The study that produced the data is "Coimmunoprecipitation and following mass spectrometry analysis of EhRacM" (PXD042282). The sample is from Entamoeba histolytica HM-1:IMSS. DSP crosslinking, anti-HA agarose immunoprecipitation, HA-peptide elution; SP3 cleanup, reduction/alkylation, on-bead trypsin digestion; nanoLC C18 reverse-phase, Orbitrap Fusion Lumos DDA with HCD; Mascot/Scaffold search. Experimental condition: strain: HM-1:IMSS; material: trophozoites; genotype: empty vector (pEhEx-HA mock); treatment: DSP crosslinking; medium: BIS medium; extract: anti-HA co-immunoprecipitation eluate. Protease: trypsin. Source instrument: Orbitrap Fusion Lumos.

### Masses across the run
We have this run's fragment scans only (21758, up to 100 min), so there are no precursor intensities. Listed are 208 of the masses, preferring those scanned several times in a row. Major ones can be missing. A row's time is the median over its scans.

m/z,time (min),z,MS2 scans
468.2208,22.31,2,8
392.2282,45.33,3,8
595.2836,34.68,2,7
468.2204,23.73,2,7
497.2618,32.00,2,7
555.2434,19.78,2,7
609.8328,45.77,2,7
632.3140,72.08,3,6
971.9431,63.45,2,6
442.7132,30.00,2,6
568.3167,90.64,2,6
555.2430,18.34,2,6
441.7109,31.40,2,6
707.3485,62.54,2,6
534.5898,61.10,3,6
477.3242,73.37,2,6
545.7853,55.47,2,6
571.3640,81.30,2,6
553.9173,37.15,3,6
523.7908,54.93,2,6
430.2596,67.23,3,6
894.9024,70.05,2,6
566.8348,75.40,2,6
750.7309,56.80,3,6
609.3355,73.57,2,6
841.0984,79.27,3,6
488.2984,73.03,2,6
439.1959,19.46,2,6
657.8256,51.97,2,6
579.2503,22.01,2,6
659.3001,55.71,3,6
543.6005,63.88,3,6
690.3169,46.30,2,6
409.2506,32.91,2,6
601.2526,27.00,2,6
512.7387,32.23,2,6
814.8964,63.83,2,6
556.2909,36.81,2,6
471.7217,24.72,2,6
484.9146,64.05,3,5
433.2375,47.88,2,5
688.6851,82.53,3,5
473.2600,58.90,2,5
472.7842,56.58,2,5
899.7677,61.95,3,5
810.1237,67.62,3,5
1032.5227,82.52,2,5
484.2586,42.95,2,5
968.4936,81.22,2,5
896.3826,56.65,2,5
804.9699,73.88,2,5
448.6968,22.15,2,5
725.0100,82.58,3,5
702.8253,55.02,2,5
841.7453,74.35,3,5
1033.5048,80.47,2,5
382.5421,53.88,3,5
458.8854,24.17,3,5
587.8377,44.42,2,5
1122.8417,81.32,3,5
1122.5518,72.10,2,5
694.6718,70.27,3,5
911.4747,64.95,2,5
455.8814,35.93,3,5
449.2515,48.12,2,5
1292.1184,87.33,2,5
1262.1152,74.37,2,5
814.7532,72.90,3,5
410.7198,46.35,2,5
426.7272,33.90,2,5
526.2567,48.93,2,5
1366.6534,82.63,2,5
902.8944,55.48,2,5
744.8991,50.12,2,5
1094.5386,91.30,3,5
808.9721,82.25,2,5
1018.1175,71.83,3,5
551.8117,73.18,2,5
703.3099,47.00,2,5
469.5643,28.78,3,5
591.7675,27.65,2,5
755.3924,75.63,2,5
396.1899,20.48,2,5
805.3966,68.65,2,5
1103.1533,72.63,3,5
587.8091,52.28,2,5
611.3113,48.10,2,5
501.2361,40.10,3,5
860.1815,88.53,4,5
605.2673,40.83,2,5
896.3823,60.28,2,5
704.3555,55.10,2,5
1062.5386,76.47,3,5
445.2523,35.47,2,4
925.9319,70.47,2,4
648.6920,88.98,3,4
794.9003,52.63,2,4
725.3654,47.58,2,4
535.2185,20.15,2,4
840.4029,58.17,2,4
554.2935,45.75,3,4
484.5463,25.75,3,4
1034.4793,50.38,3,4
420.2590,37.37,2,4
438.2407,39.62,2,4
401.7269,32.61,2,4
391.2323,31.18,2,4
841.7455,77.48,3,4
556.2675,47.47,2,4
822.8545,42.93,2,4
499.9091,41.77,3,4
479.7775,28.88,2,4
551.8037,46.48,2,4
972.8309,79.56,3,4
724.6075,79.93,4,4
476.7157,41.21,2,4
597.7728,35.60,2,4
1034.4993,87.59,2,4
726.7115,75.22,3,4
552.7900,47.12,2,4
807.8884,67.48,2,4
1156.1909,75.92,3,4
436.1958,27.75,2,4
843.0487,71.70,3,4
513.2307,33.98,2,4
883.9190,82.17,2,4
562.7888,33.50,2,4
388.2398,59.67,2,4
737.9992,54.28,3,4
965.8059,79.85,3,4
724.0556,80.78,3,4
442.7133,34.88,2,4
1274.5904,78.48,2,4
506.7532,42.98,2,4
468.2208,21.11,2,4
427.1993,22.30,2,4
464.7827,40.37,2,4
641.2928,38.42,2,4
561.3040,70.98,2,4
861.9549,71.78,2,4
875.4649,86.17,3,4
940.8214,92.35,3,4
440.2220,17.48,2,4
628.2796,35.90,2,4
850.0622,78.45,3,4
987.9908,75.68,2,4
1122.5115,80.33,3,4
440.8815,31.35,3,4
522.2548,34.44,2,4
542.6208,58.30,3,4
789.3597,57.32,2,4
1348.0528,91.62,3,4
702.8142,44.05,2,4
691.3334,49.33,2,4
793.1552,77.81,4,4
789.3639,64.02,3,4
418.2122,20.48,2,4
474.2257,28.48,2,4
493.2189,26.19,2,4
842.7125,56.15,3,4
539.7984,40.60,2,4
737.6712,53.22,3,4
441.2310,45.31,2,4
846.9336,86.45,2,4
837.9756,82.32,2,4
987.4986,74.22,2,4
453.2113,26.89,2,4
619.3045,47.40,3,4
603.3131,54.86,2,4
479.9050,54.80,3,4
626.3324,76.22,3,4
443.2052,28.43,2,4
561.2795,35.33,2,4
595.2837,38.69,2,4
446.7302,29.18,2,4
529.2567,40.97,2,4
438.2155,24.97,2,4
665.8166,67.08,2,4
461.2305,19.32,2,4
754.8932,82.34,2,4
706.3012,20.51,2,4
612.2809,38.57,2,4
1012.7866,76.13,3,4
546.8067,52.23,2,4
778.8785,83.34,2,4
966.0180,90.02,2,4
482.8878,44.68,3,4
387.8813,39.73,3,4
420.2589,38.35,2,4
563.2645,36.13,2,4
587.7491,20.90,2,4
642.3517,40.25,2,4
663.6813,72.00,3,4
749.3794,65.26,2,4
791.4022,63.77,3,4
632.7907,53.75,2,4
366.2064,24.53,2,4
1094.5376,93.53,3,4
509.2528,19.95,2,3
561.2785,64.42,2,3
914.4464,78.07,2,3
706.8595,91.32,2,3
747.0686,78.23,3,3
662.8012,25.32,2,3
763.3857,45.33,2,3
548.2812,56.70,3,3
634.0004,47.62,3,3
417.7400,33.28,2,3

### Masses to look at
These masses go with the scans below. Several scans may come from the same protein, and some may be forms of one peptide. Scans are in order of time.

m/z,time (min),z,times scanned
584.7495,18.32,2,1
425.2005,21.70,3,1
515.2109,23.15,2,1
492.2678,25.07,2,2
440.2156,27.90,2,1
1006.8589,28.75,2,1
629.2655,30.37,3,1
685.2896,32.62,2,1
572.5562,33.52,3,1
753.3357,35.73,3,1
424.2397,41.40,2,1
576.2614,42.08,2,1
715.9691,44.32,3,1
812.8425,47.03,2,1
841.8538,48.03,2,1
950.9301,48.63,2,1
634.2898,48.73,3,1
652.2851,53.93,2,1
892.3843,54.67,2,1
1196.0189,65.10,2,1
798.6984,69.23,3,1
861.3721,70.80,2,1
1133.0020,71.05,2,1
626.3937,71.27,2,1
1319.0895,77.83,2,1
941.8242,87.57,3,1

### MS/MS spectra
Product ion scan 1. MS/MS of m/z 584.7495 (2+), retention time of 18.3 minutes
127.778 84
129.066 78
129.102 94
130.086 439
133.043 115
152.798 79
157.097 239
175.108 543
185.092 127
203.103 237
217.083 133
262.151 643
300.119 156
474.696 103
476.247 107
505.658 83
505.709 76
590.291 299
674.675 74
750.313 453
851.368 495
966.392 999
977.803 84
Annotation: 262.151 y2 +SR | 476.247 y4 +VD | 590.291 y5 +N | 851.368 y7 +TC[Carbamidomethyl] | 966.392 y8 +D | 203.103 b2 +TT | 474.696 y8-H2O++ | 185.092 b2-H2O | 300.119 b3-H2O | 175.108 a2 | 217.083 int(TD) | 133.043 Imm-C(cam)
Call: TTDTC[Carbamidomethyl]NVDSR
Reliability: 99%
Competing matches: -

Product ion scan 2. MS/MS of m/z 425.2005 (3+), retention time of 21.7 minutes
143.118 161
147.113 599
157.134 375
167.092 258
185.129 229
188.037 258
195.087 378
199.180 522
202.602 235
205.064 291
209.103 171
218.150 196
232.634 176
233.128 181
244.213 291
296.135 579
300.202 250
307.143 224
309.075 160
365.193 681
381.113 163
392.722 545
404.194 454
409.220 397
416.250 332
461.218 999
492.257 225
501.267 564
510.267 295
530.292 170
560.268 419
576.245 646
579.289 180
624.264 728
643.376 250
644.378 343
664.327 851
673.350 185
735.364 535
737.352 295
Annotation: 147.113 y1 +K | 307.143 y2 +C[Carbamidomethyl] | 404.194 y3 +P | 202.602 y3++ | 461.218 y4 +G | 576.245 y5 +D | 296.135 b3 +SAH | 409.220 b4 +L | 510.267 b5 +T | 492.257 b5-H2O | 579.289 b6-H2O
Call: SAHLTSTDGPC[Carbamidomethyl]K
Reliability: 99%
Competing matches: -

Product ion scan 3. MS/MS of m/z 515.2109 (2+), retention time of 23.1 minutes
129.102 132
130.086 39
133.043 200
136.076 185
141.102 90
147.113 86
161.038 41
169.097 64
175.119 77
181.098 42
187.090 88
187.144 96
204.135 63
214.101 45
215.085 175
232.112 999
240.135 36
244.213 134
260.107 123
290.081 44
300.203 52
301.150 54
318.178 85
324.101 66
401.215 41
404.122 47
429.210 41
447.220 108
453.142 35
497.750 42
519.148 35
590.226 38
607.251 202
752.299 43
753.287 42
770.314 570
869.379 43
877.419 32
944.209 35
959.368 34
Annotation: 147.113 y1 +K | 204.135 y2 +G | 318.178 y3 +N | 447.220 y4 +E | 607.251 y5 +C[Carbamidomethyl] | 770.314 y6 +Y | 869.379 y7 +V | 260.107 b2 +C[Carbamidomethyl]V | 129.102 y1-H2O | 130.086 y1-NH3 | 301.150 y3-NH3 | 429.210 y4-H2O | 590.226 y5-NH3 | 752.299 y6-H2O | 753.287 y6-NH3 | 133.043 a1 | 232.112 a2 | 290.081 int(C[Carbamidomethyl]E) | 324.101 int(YC[Carbamidomethyl]) | 404.122 int(C[Carbamidomethyl]EN) | 453.142 int(YC[Carbamidomethyl]E) | 136.076 Imm-Y
Call: C[Carbamidomethyl]VYC[Carbamidomethyl]ENGK
Reliability: 99%
Competing matches: -

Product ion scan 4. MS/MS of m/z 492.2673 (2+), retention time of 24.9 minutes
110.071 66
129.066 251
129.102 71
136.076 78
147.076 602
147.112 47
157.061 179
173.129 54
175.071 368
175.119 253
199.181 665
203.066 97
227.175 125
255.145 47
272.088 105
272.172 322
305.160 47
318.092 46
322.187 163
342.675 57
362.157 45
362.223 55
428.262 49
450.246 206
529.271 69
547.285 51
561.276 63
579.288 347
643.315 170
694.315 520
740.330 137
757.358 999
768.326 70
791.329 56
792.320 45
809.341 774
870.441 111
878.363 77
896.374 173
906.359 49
Annotation: 175.119 y1 +R | 272.172 y2 +P | 529.271 y4 +QE | 643.315 y5 +N | 757.358 y6 +N | 870.441 y7 +I | 227.175 b2 +LI | 255.145 y2-NH3 | 740.330 y6-NH3 | 199.181 a2
Call: LINNQEPR
Reliability: 99%
Competing matches: -
Looks chimeric with: SSDDEQFR, 2+, precursor 492.21. Ions: 175.071 b2 | 322.187 y2 | 450.246 y3 | 579.288 y4 | 694.315 y5 | 809.341 y6 | 896.374 y7

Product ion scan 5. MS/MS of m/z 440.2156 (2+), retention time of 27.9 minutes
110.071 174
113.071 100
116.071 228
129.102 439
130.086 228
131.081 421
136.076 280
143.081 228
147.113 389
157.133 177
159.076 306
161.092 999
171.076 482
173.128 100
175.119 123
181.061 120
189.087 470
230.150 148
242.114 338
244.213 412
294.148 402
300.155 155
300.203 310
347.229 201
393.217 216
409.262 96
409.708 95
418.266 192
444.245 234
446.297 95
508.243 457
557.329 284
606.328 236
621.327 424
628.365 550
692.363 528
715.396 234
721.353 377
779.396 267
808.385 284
Annotation: 147.113 y1 +K | 347.229 y3 +SI | 446.297 y4 +V | 606.328 y5 +C[Carbamidomethyl] | 721.353 y6 +D | 808.385 y7 +S | 159.076 b2 +AS | 129.102 y1-H2O | 130.086 y1-NH3 | 131.081 a2
Call: ASDC[Carbamidomethyl]VSIK
Reliability: 99%
Competing matches: -
Looks chimeric with: TSAIDVM[Oxidation]K, 2+, precursor 440.73. Ions: 189.087 b2 | 294.148 y2 | 393.217 y3 | 508.243 y4 | 621.327 y5 | 692.363 y6 | 779.396 y7

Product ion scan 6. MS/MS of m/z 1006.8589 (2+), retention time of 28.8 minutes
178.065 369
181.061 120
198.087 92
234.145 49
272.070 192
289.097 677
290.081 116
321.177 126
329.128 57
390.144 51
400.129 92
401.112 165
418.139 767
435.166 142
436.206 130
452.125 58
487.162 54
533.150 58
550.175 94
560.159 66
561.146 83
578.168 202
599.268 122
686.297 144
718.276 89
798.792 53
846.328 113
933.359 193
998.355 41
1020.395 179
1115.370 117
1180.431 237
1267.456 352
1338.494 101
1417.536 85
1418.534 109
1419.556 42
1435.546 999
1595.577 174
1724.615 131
Annotation: 234.145 y2 +SK | 321.177 y3 +S | 436.206 y4 +D | 599.268 y5 +Y | 686.297 y6 +S | 846.328 y7 +C[Carbamidomethyl] | 933.359 y8 +S | 1020.395 y9 +S | 1180.431 y10 +C[Carbamidomethyl] | 1267.456 y11 +S | 1338.494 y12 +A | 1435.546 y13 +P | 718.276 y13++ | 1595.577 y14 +C[Carbamidomethyl] | 1724.615 y15 +E | 289.097 b2 +C[Carbamidomethyl]Q | 418.139 b3 +E | 578.168 b4 +C[Carbamidomethyl] | 1417.536 y13-H2O | 272.070 b2-NH3 | 400.129 b3-H2O | 401.112 b3-NH3 | 560.159 b4-H2O | 561.146 b4-NH3 | 390.144 a3 | 550.175 a4 | 290.081 int(EC[Carbamidomethyl]) | 329.128 int(C[Carbamidomethyl]PA) | 1418.534 y13-H2O isotope
Call: C[Carbamidomethyl]QEC[Carbamidomethyl]PASC[Carbamidomethyl]SSC[Carbamidomethyl]SYDSSK
Reliability: 99%
Competing matches: -

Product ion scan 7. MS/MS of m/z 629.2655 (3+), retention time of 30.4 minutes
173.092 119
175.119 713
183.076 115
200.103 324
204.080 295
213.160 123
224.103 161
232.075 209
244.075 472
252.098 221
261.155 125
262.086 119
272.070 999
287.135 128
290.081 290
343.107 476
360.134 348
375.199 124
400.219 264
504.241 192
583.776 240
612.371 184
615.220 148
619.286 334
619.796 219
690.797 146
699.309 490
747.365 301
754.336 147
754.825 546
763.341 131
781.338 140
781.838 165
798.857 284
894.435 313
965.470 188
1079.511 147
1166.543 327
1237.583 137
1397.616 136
Annotation: 261.155 y2 +NK | 375.199 y3 +N | 504.241 y4 +E | 747.365 y6 +KD | 894.435 y7 +F | 965.470 y8 +A | 1079.511 y9 +N | 1166.543 y10 +S | 583.776 y10++ | 1237.583 y11 +A | 1397.616 y12 +C[Carbamidomethyl] | 699.309 y12++ | 763.341 y13++ +Q | 798.857 y14++ +A | 290.081 b2 +EC[Carbamidomethyl] | 690.797 y12-NH3++ | 754.336 y13-H2O++ | 754.825 y13-NH3++ | 272.070 b2-H2O | 343.107 b3-H2O | 262.086 a2 | 200.103 int(AQ) | 204.080 int(C[Carbamidomethyl]A-CO) | 232.075 int(C[Carbamidomethyl]A) | 360.134 int(C[Carbamidomethyl]AQ)
Call: EC[Carbamidomethyl]AQC[Carbamidomethyl]ASNAFKDENNK
Reliability: 99%
Competing matches: -

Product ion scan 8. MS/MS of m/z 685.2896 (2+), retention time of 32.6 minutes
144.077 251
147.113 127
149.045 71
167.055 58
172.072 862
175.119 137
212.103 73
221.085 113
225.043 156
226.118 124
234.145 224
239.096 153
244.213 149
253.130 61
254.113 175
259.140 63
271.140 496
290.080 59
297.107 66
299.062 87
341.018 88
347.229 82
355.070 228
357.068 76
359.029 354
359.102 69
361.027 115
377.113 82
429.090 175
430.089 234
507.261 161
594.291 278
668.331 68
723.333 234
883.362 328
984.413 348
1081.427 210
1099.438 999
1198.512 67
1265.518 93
Annotation: 147.113 y1 +K | 234.145 y2 +S | 347.229 y3 +L | 507.261 y4 +C[Carbamidomethyl] | 594.291 y5 +S | 723.333 y6 +E | 883.362 y7 +C[Carbamidomethyl] | 984.413 y8 +T | 1099.438 y9 +D | 1198.512 y10 +V | 172.072 b2 +NG | 271.140 b3 +V | 1081.427 y9-H2O | 253.130 b3-H2O | 254.113 b3-NH3 | 144.077 a2 | 290.080 int(C[Carbamidomethyl]E) | 359.102 int(DTC[Carbamidomethyl]-H2O) | 377.113 int(DTC[Carbamidomethyl])
Call: NGVDTC[Carbamidomethyl]ESC[Carbamidomethyl]LSK
Reliability: 99%
Competing matches: -

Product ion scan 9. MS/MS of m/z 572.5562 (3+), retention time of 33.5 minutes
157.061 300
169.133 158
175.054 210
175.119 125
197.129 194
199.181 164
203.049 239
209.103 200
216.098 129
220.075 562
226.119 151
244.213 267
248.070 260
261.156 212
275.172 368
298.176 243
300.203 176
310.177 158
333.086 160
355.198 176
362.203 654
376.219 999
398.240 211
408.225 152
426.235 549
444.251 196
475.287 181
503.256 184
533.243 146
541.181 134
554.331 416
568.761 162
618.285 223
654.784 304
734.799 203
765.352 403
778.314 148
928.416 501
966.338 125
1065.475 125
Annotation: 261.156 y2 +NK | 503.256 y4 +QN | 618.285 y5 +D | 765.352 y6 +F | 928.416 y7 +Y | 1065.475 y8 +H | 533.243 y8++ | 568.761 y9++ +A | 654.784 y11++ +GD | 734.799 y12++ +C[Carbamidomethyl] | 778.314 y13++ +S | 248.070 b2 +C[Carbamidomethyl]S | 220.075 a2 | 333.086 int(C[Carbamidomethyl]GD)
Call: C[Carbamidomethyl]SC[Carbamidomethyl]GDAHYFDQNNK
Reliability: 99%
Competing matches: -

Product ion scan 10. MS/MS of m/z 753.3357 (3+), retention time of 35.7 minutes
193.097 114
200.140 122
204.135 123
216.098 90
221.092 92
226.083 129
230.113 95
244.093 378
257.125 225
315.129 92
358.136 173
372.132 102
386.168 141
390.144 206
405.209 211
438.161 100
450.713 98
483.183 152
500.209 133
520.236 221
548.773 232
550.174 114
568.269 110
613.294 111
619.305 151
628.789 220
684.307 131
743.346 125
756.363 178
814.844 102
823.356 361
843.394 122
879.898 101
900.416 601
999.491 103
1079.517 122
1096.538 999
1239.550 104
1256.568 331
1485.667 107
Annotation: 204.135 y2 +GK | 405.209 y4 +SN | 520.236 y5 +D | 619.305 y6 +V | 756.363 y7 +H | 843.394 y8 +S | 900.416 y9 +G | 450.713 y9++ | 999.491 y10 +V | 1096.538 y11 +P | 548.773 y11++ | 1256.568 y12 +C[Carbamidomethyl] | 628.789 y12++ | 1485.667 y14 +TQ | 743.346 y14++ | 823.356 y15++ +C[Carbamidomethyl] | 879.898 y16++ +I | 257.125 b3 +AAN | 386.168 b4 +E | 500.209 b5 +N | 613.294 b6 +I | 1079.517 y11-NH3 | 1239.550 y12-NH3 | 684.307 y13-NH3++ | 814.844 y15-NH3++ | 483.183 b5-NH3 | 216.098 int(NE-CO) | 226.083 int(NE-H2O) | 230.113 int(TQ) | 244.093 int(NE) | 315.129 int(ANE) | 358.136 int(NEN) | 372.132 int(C[Carbamidomethyl]TQ-H2O) | 390.144 int(C[Carbamidomethyl]TQ) | 550.174 int(C[Carbamidomethyl]TQC[Carbamidomethyl])
Call: AANENIC[Carbamidomethyl]TQC[Carbamidomethyl]PVGSHVDSNGK
Reliability: 99%
Competing matches: -

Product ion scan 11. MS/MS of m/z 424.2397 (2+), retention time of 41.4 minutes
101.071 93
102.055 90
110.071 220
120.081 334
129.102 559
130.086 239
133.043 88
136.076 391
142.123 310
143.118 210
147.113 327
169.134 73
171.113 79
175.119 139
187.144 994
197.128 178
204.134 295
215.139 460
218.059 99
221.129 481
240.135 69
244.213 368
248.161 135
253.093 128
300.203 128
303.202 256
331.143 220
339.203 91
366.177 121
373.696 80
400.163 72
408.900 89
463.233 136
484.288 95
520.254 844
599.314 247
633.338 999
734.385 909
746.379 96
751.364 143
Annotation: 147.113 y1 +K | 204.134 y2 +G | 303.202 y3 +V | 463.233 y4 +C[Carbamidomethyl] | 520.254 y5 +G | 633.338 y6 +I | 734.385 y7 +T | 215.139 b2 +IT | 129.102 y1-H2O | 130.086 y1-NH3 | 197.128 b2-H2O | 187.144 a2 | 143.118 int(IG-CO) | 171.113 int(IG) | 218.059 int(GC[Carbamidomethyl]) | 331.143 int(IGC[Carbamidomethyl]) | 133.043 Imm-C(cam)
Call: ITIGC[Carbamidomethyl]VGK
Reliability: 99%
Competing matches: -

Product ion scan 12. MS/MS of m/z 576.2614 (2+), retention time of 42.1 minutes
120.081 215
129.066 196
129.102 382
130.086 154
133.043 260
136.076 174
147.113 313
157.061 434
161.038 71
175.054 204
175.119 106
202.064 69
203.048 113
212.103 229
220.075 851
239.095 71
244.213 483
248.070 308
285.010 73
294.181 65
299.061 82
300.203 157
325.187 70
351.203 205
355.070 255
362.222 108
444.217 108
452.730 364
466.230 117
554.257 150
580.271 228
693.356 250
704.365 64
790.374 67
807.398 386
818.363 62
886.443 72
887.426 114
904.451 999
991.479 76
Annotation: 147.113 y1 +K | 294.181 y2 +F | 351.203 y3 +G | 466.230 y4 +D | 580.271 y5 +N | 693.356 y6 +L | 807.398 y7 +N | 904.451 y8 +P | 452.730 y8++ | 991.479 y9 +S | 248.070 b2 +C[Carbamidomethyl]S | 129.102 y1-H2O | 130.086 y1-NH3 | 790.374 y7-NH3 | 886.443 y8-H2O | 887.426 y8-NH3 | 444.217 y8-NH3++ | 133.043 a1 | 220.075 a2 | 212.103 int(PN) | 325.187 int(PNL) | 554.257 int(PNLND) | 120.081 Imm-F
Call: C[Carbamidomethyl]SPNLNDGFK
Reliability: 99%
Competing matches: -

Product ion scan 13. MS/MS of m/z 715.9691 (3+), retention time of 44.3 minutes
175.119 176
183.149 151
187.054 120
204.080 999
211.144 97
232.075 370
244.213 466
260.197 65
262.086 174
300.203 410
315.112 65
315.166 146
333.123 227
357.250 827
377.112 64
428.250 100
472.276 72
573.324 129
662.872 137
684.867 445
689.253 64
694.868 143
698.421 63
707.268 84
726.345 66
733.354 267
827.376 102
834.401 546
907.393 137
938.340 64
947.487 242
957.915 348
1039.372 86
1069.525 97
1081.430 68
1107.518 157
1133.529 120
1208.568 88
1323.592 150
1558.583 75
Annotation: 260.197 y2 +LK | 357.250 y3 +P | 472.276 y4 +D | 573.324 y5 +T | 733.354 y6 +C[Carbamidomethyl] | 834.401 y7 +T | 947.487 y8 +L | 1107.518 y9 +C[Carbamidomethyl] | 1208.568 y10 +T | 1323.592 y11 +D | 726.345 y12++ +K | 827.376 y14++ +SD | 907.393 y15++ +C[Carbamidomethyl] | 957.915 y16++ +T | 232.075 b2 +C[Carbamidomethyl]A | 333.123 b3 +T | 938.340 b8 | 315.112 b3-H2O | 204.080 a2 | 183.149 int(PL-CO) | 211.144 int(PL) | 262.086 int(TC[Carbamidomethyl]) | 377.112 int(DTC[Carbamidomethyl])
Call: C[Carbamidomethyl]ATC[Carbamidomethyl]SDKDTC[Carbamidomethyl]LTC[Carbamidomethyl]TDPLK
Reliability: 99%
Competing matches: -

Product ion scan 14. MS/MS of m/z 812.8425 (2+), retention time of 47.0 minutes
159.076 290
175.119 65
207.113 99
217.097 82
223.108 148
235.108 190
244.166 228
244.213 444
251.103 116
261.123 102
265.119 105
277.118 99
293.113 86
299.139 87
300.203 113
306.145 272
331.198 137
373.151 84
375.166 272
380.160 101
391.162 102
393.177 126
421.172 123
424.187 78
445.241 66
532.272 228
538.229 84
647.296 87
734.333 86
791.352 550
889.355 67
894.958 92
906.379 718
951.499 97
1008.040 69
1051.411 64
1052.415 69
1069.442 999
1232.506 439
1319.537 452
Annotation: 244.166 y2 +PK | 331.198 y3 +S | 445.241 y4 +N | 532.272 y5 +S | 647.296 y6 +D | 734.333 y7 +S | 791.352 y8 +G | 906.379 y9 +D | 1069.442 y10 +Y | 1232.506 y11 +Y | 1319.537 y12 +S | 159.076 b2 +SA | 306.145 b3 +F | 393.177 b4 +S | 889.355 y9-NH3 | 1052.415 y10-NH3 | 375.166 b4-H2O | 538.229 b5-H2O | 207.113 int(FS-CO) | 217.097 int(FS-H2O) | 223.108 int(SY-CO) | 235.108 int(FS) | 251.103 int(SY)
Call: SAFSYYDGSDSNSPK
Reliability: 99%
Competing matches: -

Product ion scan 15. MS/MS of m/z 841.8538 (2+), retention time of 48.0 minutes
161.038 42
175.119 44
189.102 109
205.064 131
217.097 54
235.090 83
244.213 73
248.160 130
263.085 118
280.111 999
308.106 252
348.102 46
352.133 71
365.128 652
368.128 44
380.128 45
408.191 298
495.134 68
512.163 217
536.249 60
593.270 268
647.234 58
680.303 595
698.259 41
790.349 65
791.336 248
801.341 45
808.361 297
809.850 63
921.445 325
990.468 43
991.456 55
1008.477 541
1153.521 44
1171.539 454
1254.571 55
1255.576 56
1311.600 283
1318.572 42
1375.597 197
Annotation: 248.160 y2 +TK | 408.191 y3 +C[Carbamidomethyl] | 536.249 y4 +Q | 593.270 y5 +G | 680.303 y6 +S | 808.361 y7 +Q | 921.445 y8 +L | 1008.477 y9 +S | 1171.539 y10 +Y | 1318.572 y11 +M[Oxidation] | 1375.597 y12 +G | 308.106 b2 +C[Carbamidomethyl]F | 365.128 b3 +G | 512.163 b4 +M[Oxidation] | 790.349 y7-H2O | 791.336 y7-NH3 | 990.468 y9-H2O | 991.456 y9-NH3 | 1153.521 y10-H2O | 1254.571 y11-CH4SO | 1311.600 y12-CH4SO | 698.259 b6-CH4SO | 280.111 a2 | 809.850 precursor-CH4SO++ | 205.064 int(GM[Oxidation]) | 352.133 int(FGM[Oxidation]) | 368.128 int(GM[Oxidation]Y) | 1255.576 y11-CH4SO isotope
Call: C[Carbamidomethyl]FGM[Oxidation]YSLQSGQC[Carbamidomethyl]TK
Reliability: 99%
Competing matches: -

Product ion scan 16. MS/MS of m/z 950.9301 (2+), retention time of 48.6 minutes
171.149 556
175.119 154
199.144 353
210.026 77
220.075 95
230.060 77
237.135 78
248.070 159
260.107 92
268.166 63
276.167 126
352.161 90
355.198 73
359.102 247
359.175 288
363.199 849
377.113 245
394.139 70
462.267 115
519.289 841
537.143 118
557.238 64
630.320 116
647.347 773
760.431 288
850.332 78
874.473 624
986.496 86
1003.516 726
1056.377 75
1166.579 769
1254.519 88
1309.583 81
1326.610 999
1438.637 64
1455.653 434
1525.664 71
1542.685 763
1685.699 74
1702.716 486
Annotation: 175.119 y1 +R | 276.167 y2 +T | 363.199 y3 +S | 462.267 y4 +V | 519.289 y5 +G | 647.347 y6 +Q | 760.431 y7 +I | 874.473 y8 +N | 1003.516 y9 +E | 1166.579 y10 +Y | 1326.610 y11 +C[Carbamidomethyl] | 1455.653 y12 +E | 1542.685 y13 +S | 1702.716 y14 +C[Carbamidomethyl] | 199.144 b2 +VV | 359.175 b3 +C[Carbamidomethyl] | 1254.519 b10 | 630.320 y6-NH3 | 986.496 y9-NH3 | 1309.583 y11-NH3 | 1438.637 y12-NH3 | 1525.664 y13-NH3 | 1685.699 y14-NH3 | 557.238 b5-H2O | 171.149 a2 | 220.075 int(C[Carbamidomethyl]S-CO) | 230.060 int(C[Carbamidomethyl]S-H2O) | 248.070 int(C[Carbamidomethyl]S) | 260.107 int(VC[Carbamidomethyl]) | 359.102 int(C[Carbamidomethyl]SE-H2O) | 377.113 int(C[Carbamidomethyl]SE) | 537.143 int(C[Carbamidomethyl]SEC[Carbamidomethyl])
Call: VVC[Carbamidomethyl]SEC[Carbamidomethyl]YENIQGVSTR
Reliability: 99%
Competing matches: -

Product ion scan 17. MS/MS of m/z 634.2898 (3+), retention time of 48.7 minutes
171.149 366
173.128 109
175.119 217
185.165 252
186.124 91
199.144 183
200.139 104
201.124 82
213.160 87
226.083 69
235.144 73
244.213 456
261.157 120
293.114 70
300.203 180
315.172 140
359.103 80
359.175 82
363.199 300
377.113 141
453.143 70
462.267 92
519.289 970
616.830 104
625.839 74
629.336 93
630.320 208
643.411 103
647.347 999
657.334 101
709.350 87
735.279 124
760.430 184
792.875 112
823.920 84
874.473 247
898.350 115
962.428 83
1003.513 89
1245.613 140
The same neutral mass as scan 16, at another charge and at about the same time. The peaks in common include that scan's y1, y3, y4, y5, y6, y7, y8 and y9.
Annotation: 175.119 y1 +R | 363.199 y3 +ST | 462.267 y4 +V | 519.289 y5 +G | 647.347 y6 +Q | 760.430 y7 +I | 874.473 y8 +N | 1003.513 y9 +E | 199.144 b2 +VV | 359.175 b3 +C[Carbamidomethyl] | 735.279 b6 +SEC[Carbamidomethyl] | 898.350 b7 +Y | 629.336 y6-H2O | 630.320 y6-NH3 | 315.172 y6-H2O++ | 171.149 a2 | 293.114 int(YE) | 359.103 int(C[Carbamidomethyl]SE-H2O) | 377.113 int(C[Carbamidomethyl]SE) | 453.143 int(EC[Carbamidomethyl]Y)
Call: VVC[Carbamidomethyl]SEC[Carbamidomethyl]YENIQGVSTR
Reliability: 99%
Competing matches: -

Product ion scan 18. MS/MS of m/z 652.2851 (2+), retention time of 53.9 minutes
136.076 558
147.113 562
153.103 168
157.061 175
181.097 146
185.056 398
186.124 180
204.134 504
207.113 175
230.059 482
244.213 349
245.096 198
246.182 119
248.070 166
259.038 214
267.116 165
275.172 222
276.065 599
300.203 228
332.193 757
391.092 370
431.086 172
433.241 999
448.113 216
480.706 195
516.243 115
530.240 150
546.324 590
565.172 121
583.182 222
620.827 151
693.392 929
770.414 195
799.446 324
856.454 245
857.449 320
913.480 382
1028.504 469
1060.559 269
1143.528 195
Annotation: 147.113 y1 +K | 204.134 y2 +G | 275.172 y3 +A | 332.193 y4 +G | 433.241 y5 +T | 546.324 y6 +L | 693.392 y7 +F | 856.454 y8 +Y | 913.480 y9 +G | 1028.504 y10 +D | 1143.528 y11 +D | 276.065 b2 +C[Carbamidomethyl]D | 391.092 b3 +D | 448.113 b4 +G | 186.124 y2-H2O | 248.070 a2 | 136.076 Imm-Y
Call: C[Carbamidomethyl]DDGYFLTGAGK
Reliability: 99%
Competing matches: -

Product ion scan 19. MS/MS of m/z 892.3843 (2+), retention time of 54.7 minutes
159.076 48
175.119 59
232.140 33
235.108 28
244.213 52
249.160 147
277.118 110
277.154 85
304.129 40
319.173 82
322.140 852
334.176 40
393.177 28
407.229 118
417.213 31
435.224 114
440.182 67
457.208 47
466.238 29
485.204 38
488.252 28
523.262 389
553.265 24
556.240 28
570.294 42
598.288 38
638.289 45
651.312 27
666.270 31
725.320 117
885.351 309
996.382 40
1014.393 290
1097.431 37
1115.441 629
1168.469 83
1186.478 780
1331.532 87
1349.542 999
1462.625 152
Annotation: 175.119 y1 +R | 232.140 y2 +G | 319.173 y3 +S | 466.238 y4 +F | 523.262 y5 +G | 638.289 y6 +D | 725.320 y7 +S | 885.351 y8 +C[Carbamidomethyl] | 1014.393 y9 +E | 1115.441 y10 +T | 1186.478 y11 +A | 1349.542 y12 +Y | 1462.625 y13 +I | 159.076 b2 +TG | 322.140 b3 +Y | 435.224 b4 +I | 598.288 b5 +Y | 996.382 y9-H2O | 1097.431 y10-H2O | 1168.469 y11-H2O | 1331.532 y12-H2O | 666.270 y12-H2O++ | 304.129 b3-H2O | 417.213 b4-H2O | 651.312 b6-H2O | 407.229 a4 | 570.294 a5 | 235.108 int(YA) | 249.160 int(YI-CO) | 277.154 int(YI) | 334.176 int(GYI)
Call: TGYIYATEC[Carbamidomethyl]SDGFSGR
Reliability: 99%
Competing matches: -

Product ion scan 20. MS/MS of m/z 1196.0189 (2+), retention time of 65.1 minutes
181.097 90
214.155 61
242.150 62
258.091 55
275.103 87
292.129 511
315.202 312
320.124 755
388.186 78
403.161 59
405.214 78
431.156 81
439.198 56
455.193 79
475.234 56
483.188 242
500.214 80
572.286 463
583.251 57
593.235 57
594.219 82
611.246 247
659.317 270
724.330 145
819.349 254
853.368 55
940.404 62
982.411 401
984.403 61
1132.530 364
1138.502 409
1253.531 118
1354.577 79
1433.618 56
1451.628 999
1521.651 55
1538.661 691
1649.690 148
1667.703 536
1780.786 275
Annotation: 315.202 y3 +PAK | 475.234 y4 +C[Carbamidomethyl] | 572.286 y5 +P | 659.317 y6 +S | 819.349 y7 +C[Carbamidomethyl] | 982.411 y8 +Y | 1354.577 y12 | 1451.628 y13 +P | 1538.661 y14 +S | 1667.703 y15 +E | 1780.786 y16 +I | 320.124 b3 +DGF | 483.188 b4 +Y | 611.246 b5 +Q | 724.330 b6 +I | 853.368 b7 +E | 940.404 b8 +S | 1138.502 b10 +PT | 1253.531 b11 +D | 1433.618 y13-H2O | 1649.690 y15-H2O | 593.235 b5-H2O | 594.219 b5-NH3 | 292.129 a3 | 455.193 a4 | 583.251 a5 | 214.155 int(QI-CO) | 242.150 int(QI) | 258.091 int(PC[Carbamidomethyl]) | 405.214 int(YQI) | 439.198 int(FYQ)
Call: DGFYQIESPTDGVYC[Carbamidomethyl]SPC[Carbamidomethyl]PAK
Reliability: 99%
Competing matches: -

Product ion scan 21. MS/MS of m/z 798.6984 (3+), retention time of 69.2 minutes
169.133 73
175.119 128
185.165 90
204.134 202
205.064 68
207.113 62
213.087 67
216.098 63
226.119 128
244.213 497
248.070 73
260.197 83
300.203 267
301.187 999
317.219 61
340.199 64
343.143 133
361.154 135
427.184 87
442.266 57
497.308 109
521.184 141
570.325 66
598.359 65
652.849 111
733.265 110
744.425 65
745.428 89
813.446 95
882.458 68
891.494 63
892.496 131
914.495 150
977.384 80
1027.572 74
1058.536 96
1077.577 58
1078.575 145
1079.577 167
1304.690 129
Annotation: 204.134 y2 +GK | 301.187 y3 +P | 497.308 y5 +PV | 598.359 y6 +T | 813.446 y8 +SQ | 914.495 y9 +T | 1027.572 y10 +L | 248.070 b2 +C[Carbamidomethyl]S | 361.154 b3 +L | 521.184 b4 +C[Carbamidomethyl] | 733.265 b6 +PD | 977.384 b8 +PF | 343.143 b3-H2O | 213.087 int(PD) | 216.098 int(SQ)
Call: C[Carbamidomethyl]SLC[Carbamidomethyl]PDPFTEC[Carbamidomethyl]LTSQTPVPGK
Reliability: 99%
Competing matches: -

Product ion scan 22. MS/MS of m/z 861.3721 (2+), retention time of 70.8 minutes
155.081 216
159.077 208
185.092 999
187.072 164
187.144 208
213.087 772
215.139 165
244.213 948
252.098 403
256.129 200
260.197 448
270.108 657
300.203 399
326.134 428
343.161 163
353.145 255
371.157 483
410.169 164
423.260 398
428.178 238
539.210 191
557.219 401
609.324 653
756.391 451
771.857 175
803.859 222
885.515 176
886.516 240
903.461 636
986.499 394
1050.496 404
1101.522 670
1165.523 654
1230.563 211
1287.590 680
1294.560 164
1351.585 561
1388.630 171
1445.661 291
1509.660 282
Annotation: no assignments
Call: no reliable match
Some peaks fit a peptide that may have been co-isolated: DPGTGENM[Oxidation]FFGEYLK, 2+, precursor 860.88. Ions: 213.087 b2 | 260.197 y2 | 270.108 b3 | 371.157 b4 | 423.260 y3 | 428.178 b5 | 557.219 b6 | 609.324 y5 | 756.391 y6 | 903.461 y7 | 1050.496 y8

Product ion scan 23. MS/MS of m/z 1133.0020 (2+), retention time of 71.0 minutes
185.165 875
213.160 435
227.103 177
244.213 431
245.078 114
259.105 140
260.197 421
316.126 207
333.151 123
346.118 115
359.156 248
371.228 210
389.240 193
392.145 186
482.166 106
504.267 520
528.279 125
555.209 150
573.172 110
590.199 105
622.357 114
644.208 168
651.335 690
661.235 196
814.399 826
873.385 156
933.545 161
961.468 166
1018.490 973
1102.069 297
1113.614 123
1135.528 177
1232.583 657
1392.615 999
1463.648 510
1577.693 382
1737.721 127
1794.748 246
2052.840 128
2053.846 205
Annotation: 260.197 y2 +IK | 389.240 y3 +E | 504.267 y4 +D | 651.335 y5 +F | 814.399 y6 +Y | 961.468 y7 +F | 1018.490 y8 +G | 1232.583 y10 +VD | 1392.615 y11 +C[Carbamidomethyl] | 1463.648 y12 +A | 1577.693 y13 +N | 1737.721 y14 +C[Carbamidomethyl] | 1794.748 y15 +G | 2052.840 y18 +SGN | 213.160 b2 +VI | 528.279 b6 | 873.385 b9 +C[Carbamidomethyl]NA | 371.228 y3-H2O | 185.165 a2 | 245.078 int(DE) | 259.105 int(SGN) | 316.126 int(SGNG) | 346.118 int(C[Carbamidomethyl]NA) | 392.145 int(FDE) | 555.209 int(YFDE) | 2053.846 y18 isotope
Call: VISGNGC[Carbamidomethyl]NAC[Carbamidomethyl]VDGFYFDEIK
Reliability: 99%
Competing matches: -

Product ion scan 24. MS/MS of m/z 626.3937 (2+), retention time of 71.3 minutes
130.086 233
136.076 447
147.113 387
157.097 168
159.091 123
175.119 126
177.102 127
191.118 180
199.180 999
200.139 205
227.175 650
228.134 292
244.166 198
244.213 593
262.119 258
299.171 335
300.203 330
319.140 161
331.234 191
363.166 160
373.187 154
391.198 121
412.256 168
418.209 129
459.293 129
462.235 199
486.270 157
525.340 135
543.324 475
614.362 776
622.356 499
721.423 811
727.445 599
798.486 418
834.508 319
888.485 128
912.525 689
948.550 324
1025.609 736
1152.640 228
Annotation: 175.119 y1 +R | 543.324 y5 | 614.362 y6 +A | 727.445 y7 +I | 798.486 y8 +A | 912.525 y9 +N | 1025.609 y10 +L | 227.175 b2 +II | 525.340 b5 +LNA | 299.171 y6-NH3++ | 199.180 a2 | 200.139 int(LN-CO) | 228.134 int(LN) | 412.256 int(ILNA)
Call: IILNAIAPLTGR
Reliability: 99%
Competing matches: -
Looks chimeric with: VGFNIVYQAIK, 2+, precursor 626.36. Ions: 147.113 y1 | 157.097 b2 | 331.234 y3 | 418.209 b4 | 459.293 y4 | 622.356 y5 | 721.423 y6 | 834.508 y7 | 948.550 y8 | 1152.640 y10

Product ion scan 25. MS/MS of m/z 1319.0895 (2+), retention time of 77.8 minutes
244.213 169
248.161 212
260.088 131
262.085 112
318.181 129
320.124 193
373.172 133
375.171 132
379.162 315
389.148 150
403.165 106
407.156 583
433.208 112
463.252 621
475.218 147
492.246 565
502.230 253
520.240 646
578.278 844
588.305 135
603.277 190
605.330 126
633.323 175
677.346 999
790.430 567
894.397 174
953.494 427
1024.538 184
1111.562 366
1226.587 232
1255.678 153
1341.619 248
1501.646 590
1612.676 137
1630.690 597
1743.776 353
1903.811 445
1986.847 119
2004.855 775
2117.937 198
Annotation: 248.161 y2 +TK | 463.252 y4 +SQ | 578.278 y5 +D | 677.346 y6 +V | 790.430 y7 +I | 953.494 y8 +Y | 1024.538 y9 +A | 1111.562 y10 +S | 1226.587 y11 +D | 1341.619 y12 +D | 1501.646 y13 +C[Carbamidomethyl] | 1630.690 y14 +E | 1743.776 y15 +L | 1903.811 y16 +C[Carbamidomethyl] | 2004.855 y17 +T | 2117.937 y18 +I | 373.172 b4 | 520.240 b5 +F | 633.323 b6 +I | 894.397 b8 +TC[Carbamidomethyl] | 1612.676 y14-H2O | 1986.847 y17-H2O | 502.230 b5-H2O | 492.246 a5 | 605.330 a6 | 260.088 int(SDG) | 262.085 int(TC[Carbamidomethyl]) | 318.181 int(GFI) | 320.124 int(DGF) | 375.171 int(ITC[Carbamidomethyl]) | 403.165 int(C[Carbamidomethyl]LE) | 407.156 int(SDGF) | 433.208 int(DGFI)
Call: ISDGFITC[Carbamidomethyl]LEC[Carbamidomethyl]DDSAYIVDSQTK
Reliability: 99%
Competing matches: -

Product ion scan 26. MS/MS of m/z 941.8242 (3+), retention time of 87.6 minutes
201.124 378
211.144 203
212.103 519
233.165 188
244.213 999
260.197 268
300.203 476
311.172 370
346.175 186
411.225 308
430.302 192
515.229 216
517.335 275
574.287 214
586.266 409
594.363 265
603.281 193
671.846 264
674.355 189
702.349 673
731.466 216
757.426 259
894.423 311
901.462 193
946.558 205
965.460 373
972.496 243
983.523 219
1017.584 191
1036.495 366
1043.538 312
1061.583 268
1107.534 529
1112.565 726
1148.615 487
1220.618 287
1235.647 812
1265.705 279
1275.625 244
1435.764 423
Annotation: 260.197 y2 +IK | 430.302 y4 +GI | 517.335 y5 +S | 731.466 y7 +TL | 946.558 y9 +SQ | 1061.583 y10 +D | 1148.615 y11 +S | 1235.647 y12 +S | 1435.764 y14 +SL | 702.349 b7 | 983.523 b10 +PLA | 1112.565 b11 +E | 1275.625 b12 +Y | 674.355 a7 | 411.225 int(PLAE) | 574.287 int(PLAEY)
Call: VVGEM[Oxidation]GIPLAEYISLSSDSQTLSGIIK
Reliability: 90%
Competing matches: -
Looks chimeric with: LFPNVGLLYPVGM[Oxidation]NALAAATDM[Oxidation]EGVVK, 3+, precursor 941.49. Ions: 894.423 y8 | 965.460 y9 | 1036.495 y10 | 1107.534 y11 | 1220.618 y12

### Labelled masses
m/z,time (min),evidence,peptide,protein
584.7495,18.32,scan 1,TTDTC[Carbamidomethyl]NVDSR,Gal/GalNAc lectin subunit Igl2 (C4M6L0)
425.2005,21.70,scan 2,SAHLTSTDGPC[Carbamidomethyl]K,Gal/GalNAc lectin subunit Igl2 (C4M6L0)
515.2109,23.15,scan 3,C[Carbamidomethyl]VYC[Carbamidomethyl]ENGK,Gal/GalNAc lectin subunit Igl2 (C4M6L0)
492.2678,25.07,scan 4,LINNQEPR,Gal/GalNAc lectin subunit Igl2 (C4M6L0)
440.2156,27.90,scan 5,ASDC[Carbamidomethyl]VSIK,Gal/GalNAc lectin subunit Igl2 (C4M6L0)
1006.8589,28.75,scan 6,C[Carbamidomethyl]QEC[Carbamidomethyl]PASC[Carbamidomethyl]SSC[Carbamidomethyl]SYDSSK,Gal/GalNAc lectin subunit Igl2 (C4M6L0)
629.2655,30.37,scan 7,EC[Carbamidomethyl]AQC[Carbamidomethyl]ASNAFKDENNK,Gal/GalNAc lectin subunit Igl2 (C4M6L0)
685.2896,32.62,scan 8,NGVDTC[Carbamidomethyl]ESC[Carbamidomethyl]LSK,Gal/GalNAc lectin subunit Igl2 (C4M6L0)
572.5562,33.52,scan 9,C[Carbamidomethyl]SC[Carbamidomethyl]GDAHYFDQNNK,Gal/GalNAc lectin subunit Igl2 (C4M6L0)
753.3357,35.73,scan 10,AANENIC[Carbamidomethyl]TQC[Carbamidomethyl]PVGSHVDSNGK,Gal/GalNAc lectin subunit Igl2 (C4M6L0)
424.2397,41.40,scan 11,ITIGC[Carbamidomethyl]VGK,Gal/GalNAc lectin subunit Igl2 (C4M6L0)
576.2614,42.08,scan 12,C[Carbamidomethyl]SPNLNDGFK,Gal/GalNAc lectin subunit Igl2 (C4M6L0)
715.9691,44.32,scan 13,C[Carbamidomethyl]ATC[Carbamidomethyl]SDKDTC[Carbamidomethyl]LTC[Carbamidomethyl]TDPLK,Gal/GalNAc lectin subunit Igl2 (C4M6L0)
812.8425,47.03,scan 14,SAFSYYDGSDSNSPK,Gal/GalNAc lectin subunit Igl2 (C4M6L0)
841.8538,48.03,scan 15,C[Carbamidomethyl]FGM[Oxidation]YSLQSGQC[Carbamidomethyl]TK,Gal/GalNAc lectin subunit Igl2 (C4M6L0)
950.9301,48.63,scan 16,VVC[Carbamidomethyl]SEC[Carbamidomethyl]YENIQGVSTR,Gal/GalNAc lectin subunit Igl2 (C4M6L0)
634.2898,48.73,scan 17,VVC[Carbamidomethyl]SEC[Carbamidomethyl]YENIQGVSTR,Gal/GalNAc lectin subunit Igl2 (C4M6L0)
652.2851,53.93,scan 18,C[Carbamidomethyl]DDGYFLTGAGK,Gal/GalNAc lectin subunit Igl2 (C4M6L0)
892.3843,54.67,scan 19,TGYIYATEC[Carbamidomethyl]SDGFSGR,Gal/GalNAc lectin subunit Igl2 (C4M6L0)
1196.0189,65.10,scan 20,DGFYQIESPTDGVYC[Carbamidomethyl]SPC[Carbamidomethyl]PAK,Gal/GalNAc lectin subunit Igl2 (C4M6L0)
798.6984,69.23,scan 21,C[Carbamidomethyl]SLC[Carbamidomethyl]PDPFTEC[Carbamidomethyl]LTSQTPVPGK,Gal/GalNAc lectin subunit Igl2 (C4M6L0)
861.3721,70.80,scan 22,unknown,-
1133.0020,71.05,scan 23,VISGNGC[Carbamidomethyl]NAC[Carbamidomethyl]VDGFYFDEIK,Gal/GalNAc lectin subunit Igl2 (C4M6L0)
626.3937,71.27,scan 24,IILNAIAPLTGR,Uncharacterized protein (C4LZ98)
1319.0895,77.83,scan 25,ISDGFITC[Carbamidomethyl]LEC[Carbamidomethyl]DDSAYIVDSQTK,Gal/GalNAc lectin subunit Igl2 (C4M6L0)
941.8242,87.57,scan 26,VVGEM[Oxidation]GIPLAEYISLSSDSQTLSGIIK,Uncharacterized protein (C4LZ98)

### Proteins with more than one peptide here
- Scans 1, 2, 3, 4, 5, 6, 7, 8, 9, 10, 11, 12, 13, 14, 15, 16, 17, 18, 19, 20, 21, 23 and 25: 22 peptides of Gal/GalNAc lectin subunit Igl2 (EHI_065330, C4M6L0). These scans cover residues 20-27, 71-93, 109-120, 171-184, 302-323, 345-365, 370-381, 473-480, 502-509, 518-569, 572-587, 630-668, 714-734, 793-818, 849-866 and 911-930 of its 1105 residues.
- Scans 24 and 26: 2 peptides of Uncharacterized protein (EHI_000470, C4LZ98). These scans cover residues 229-255 and 368-379 of its 754 residues.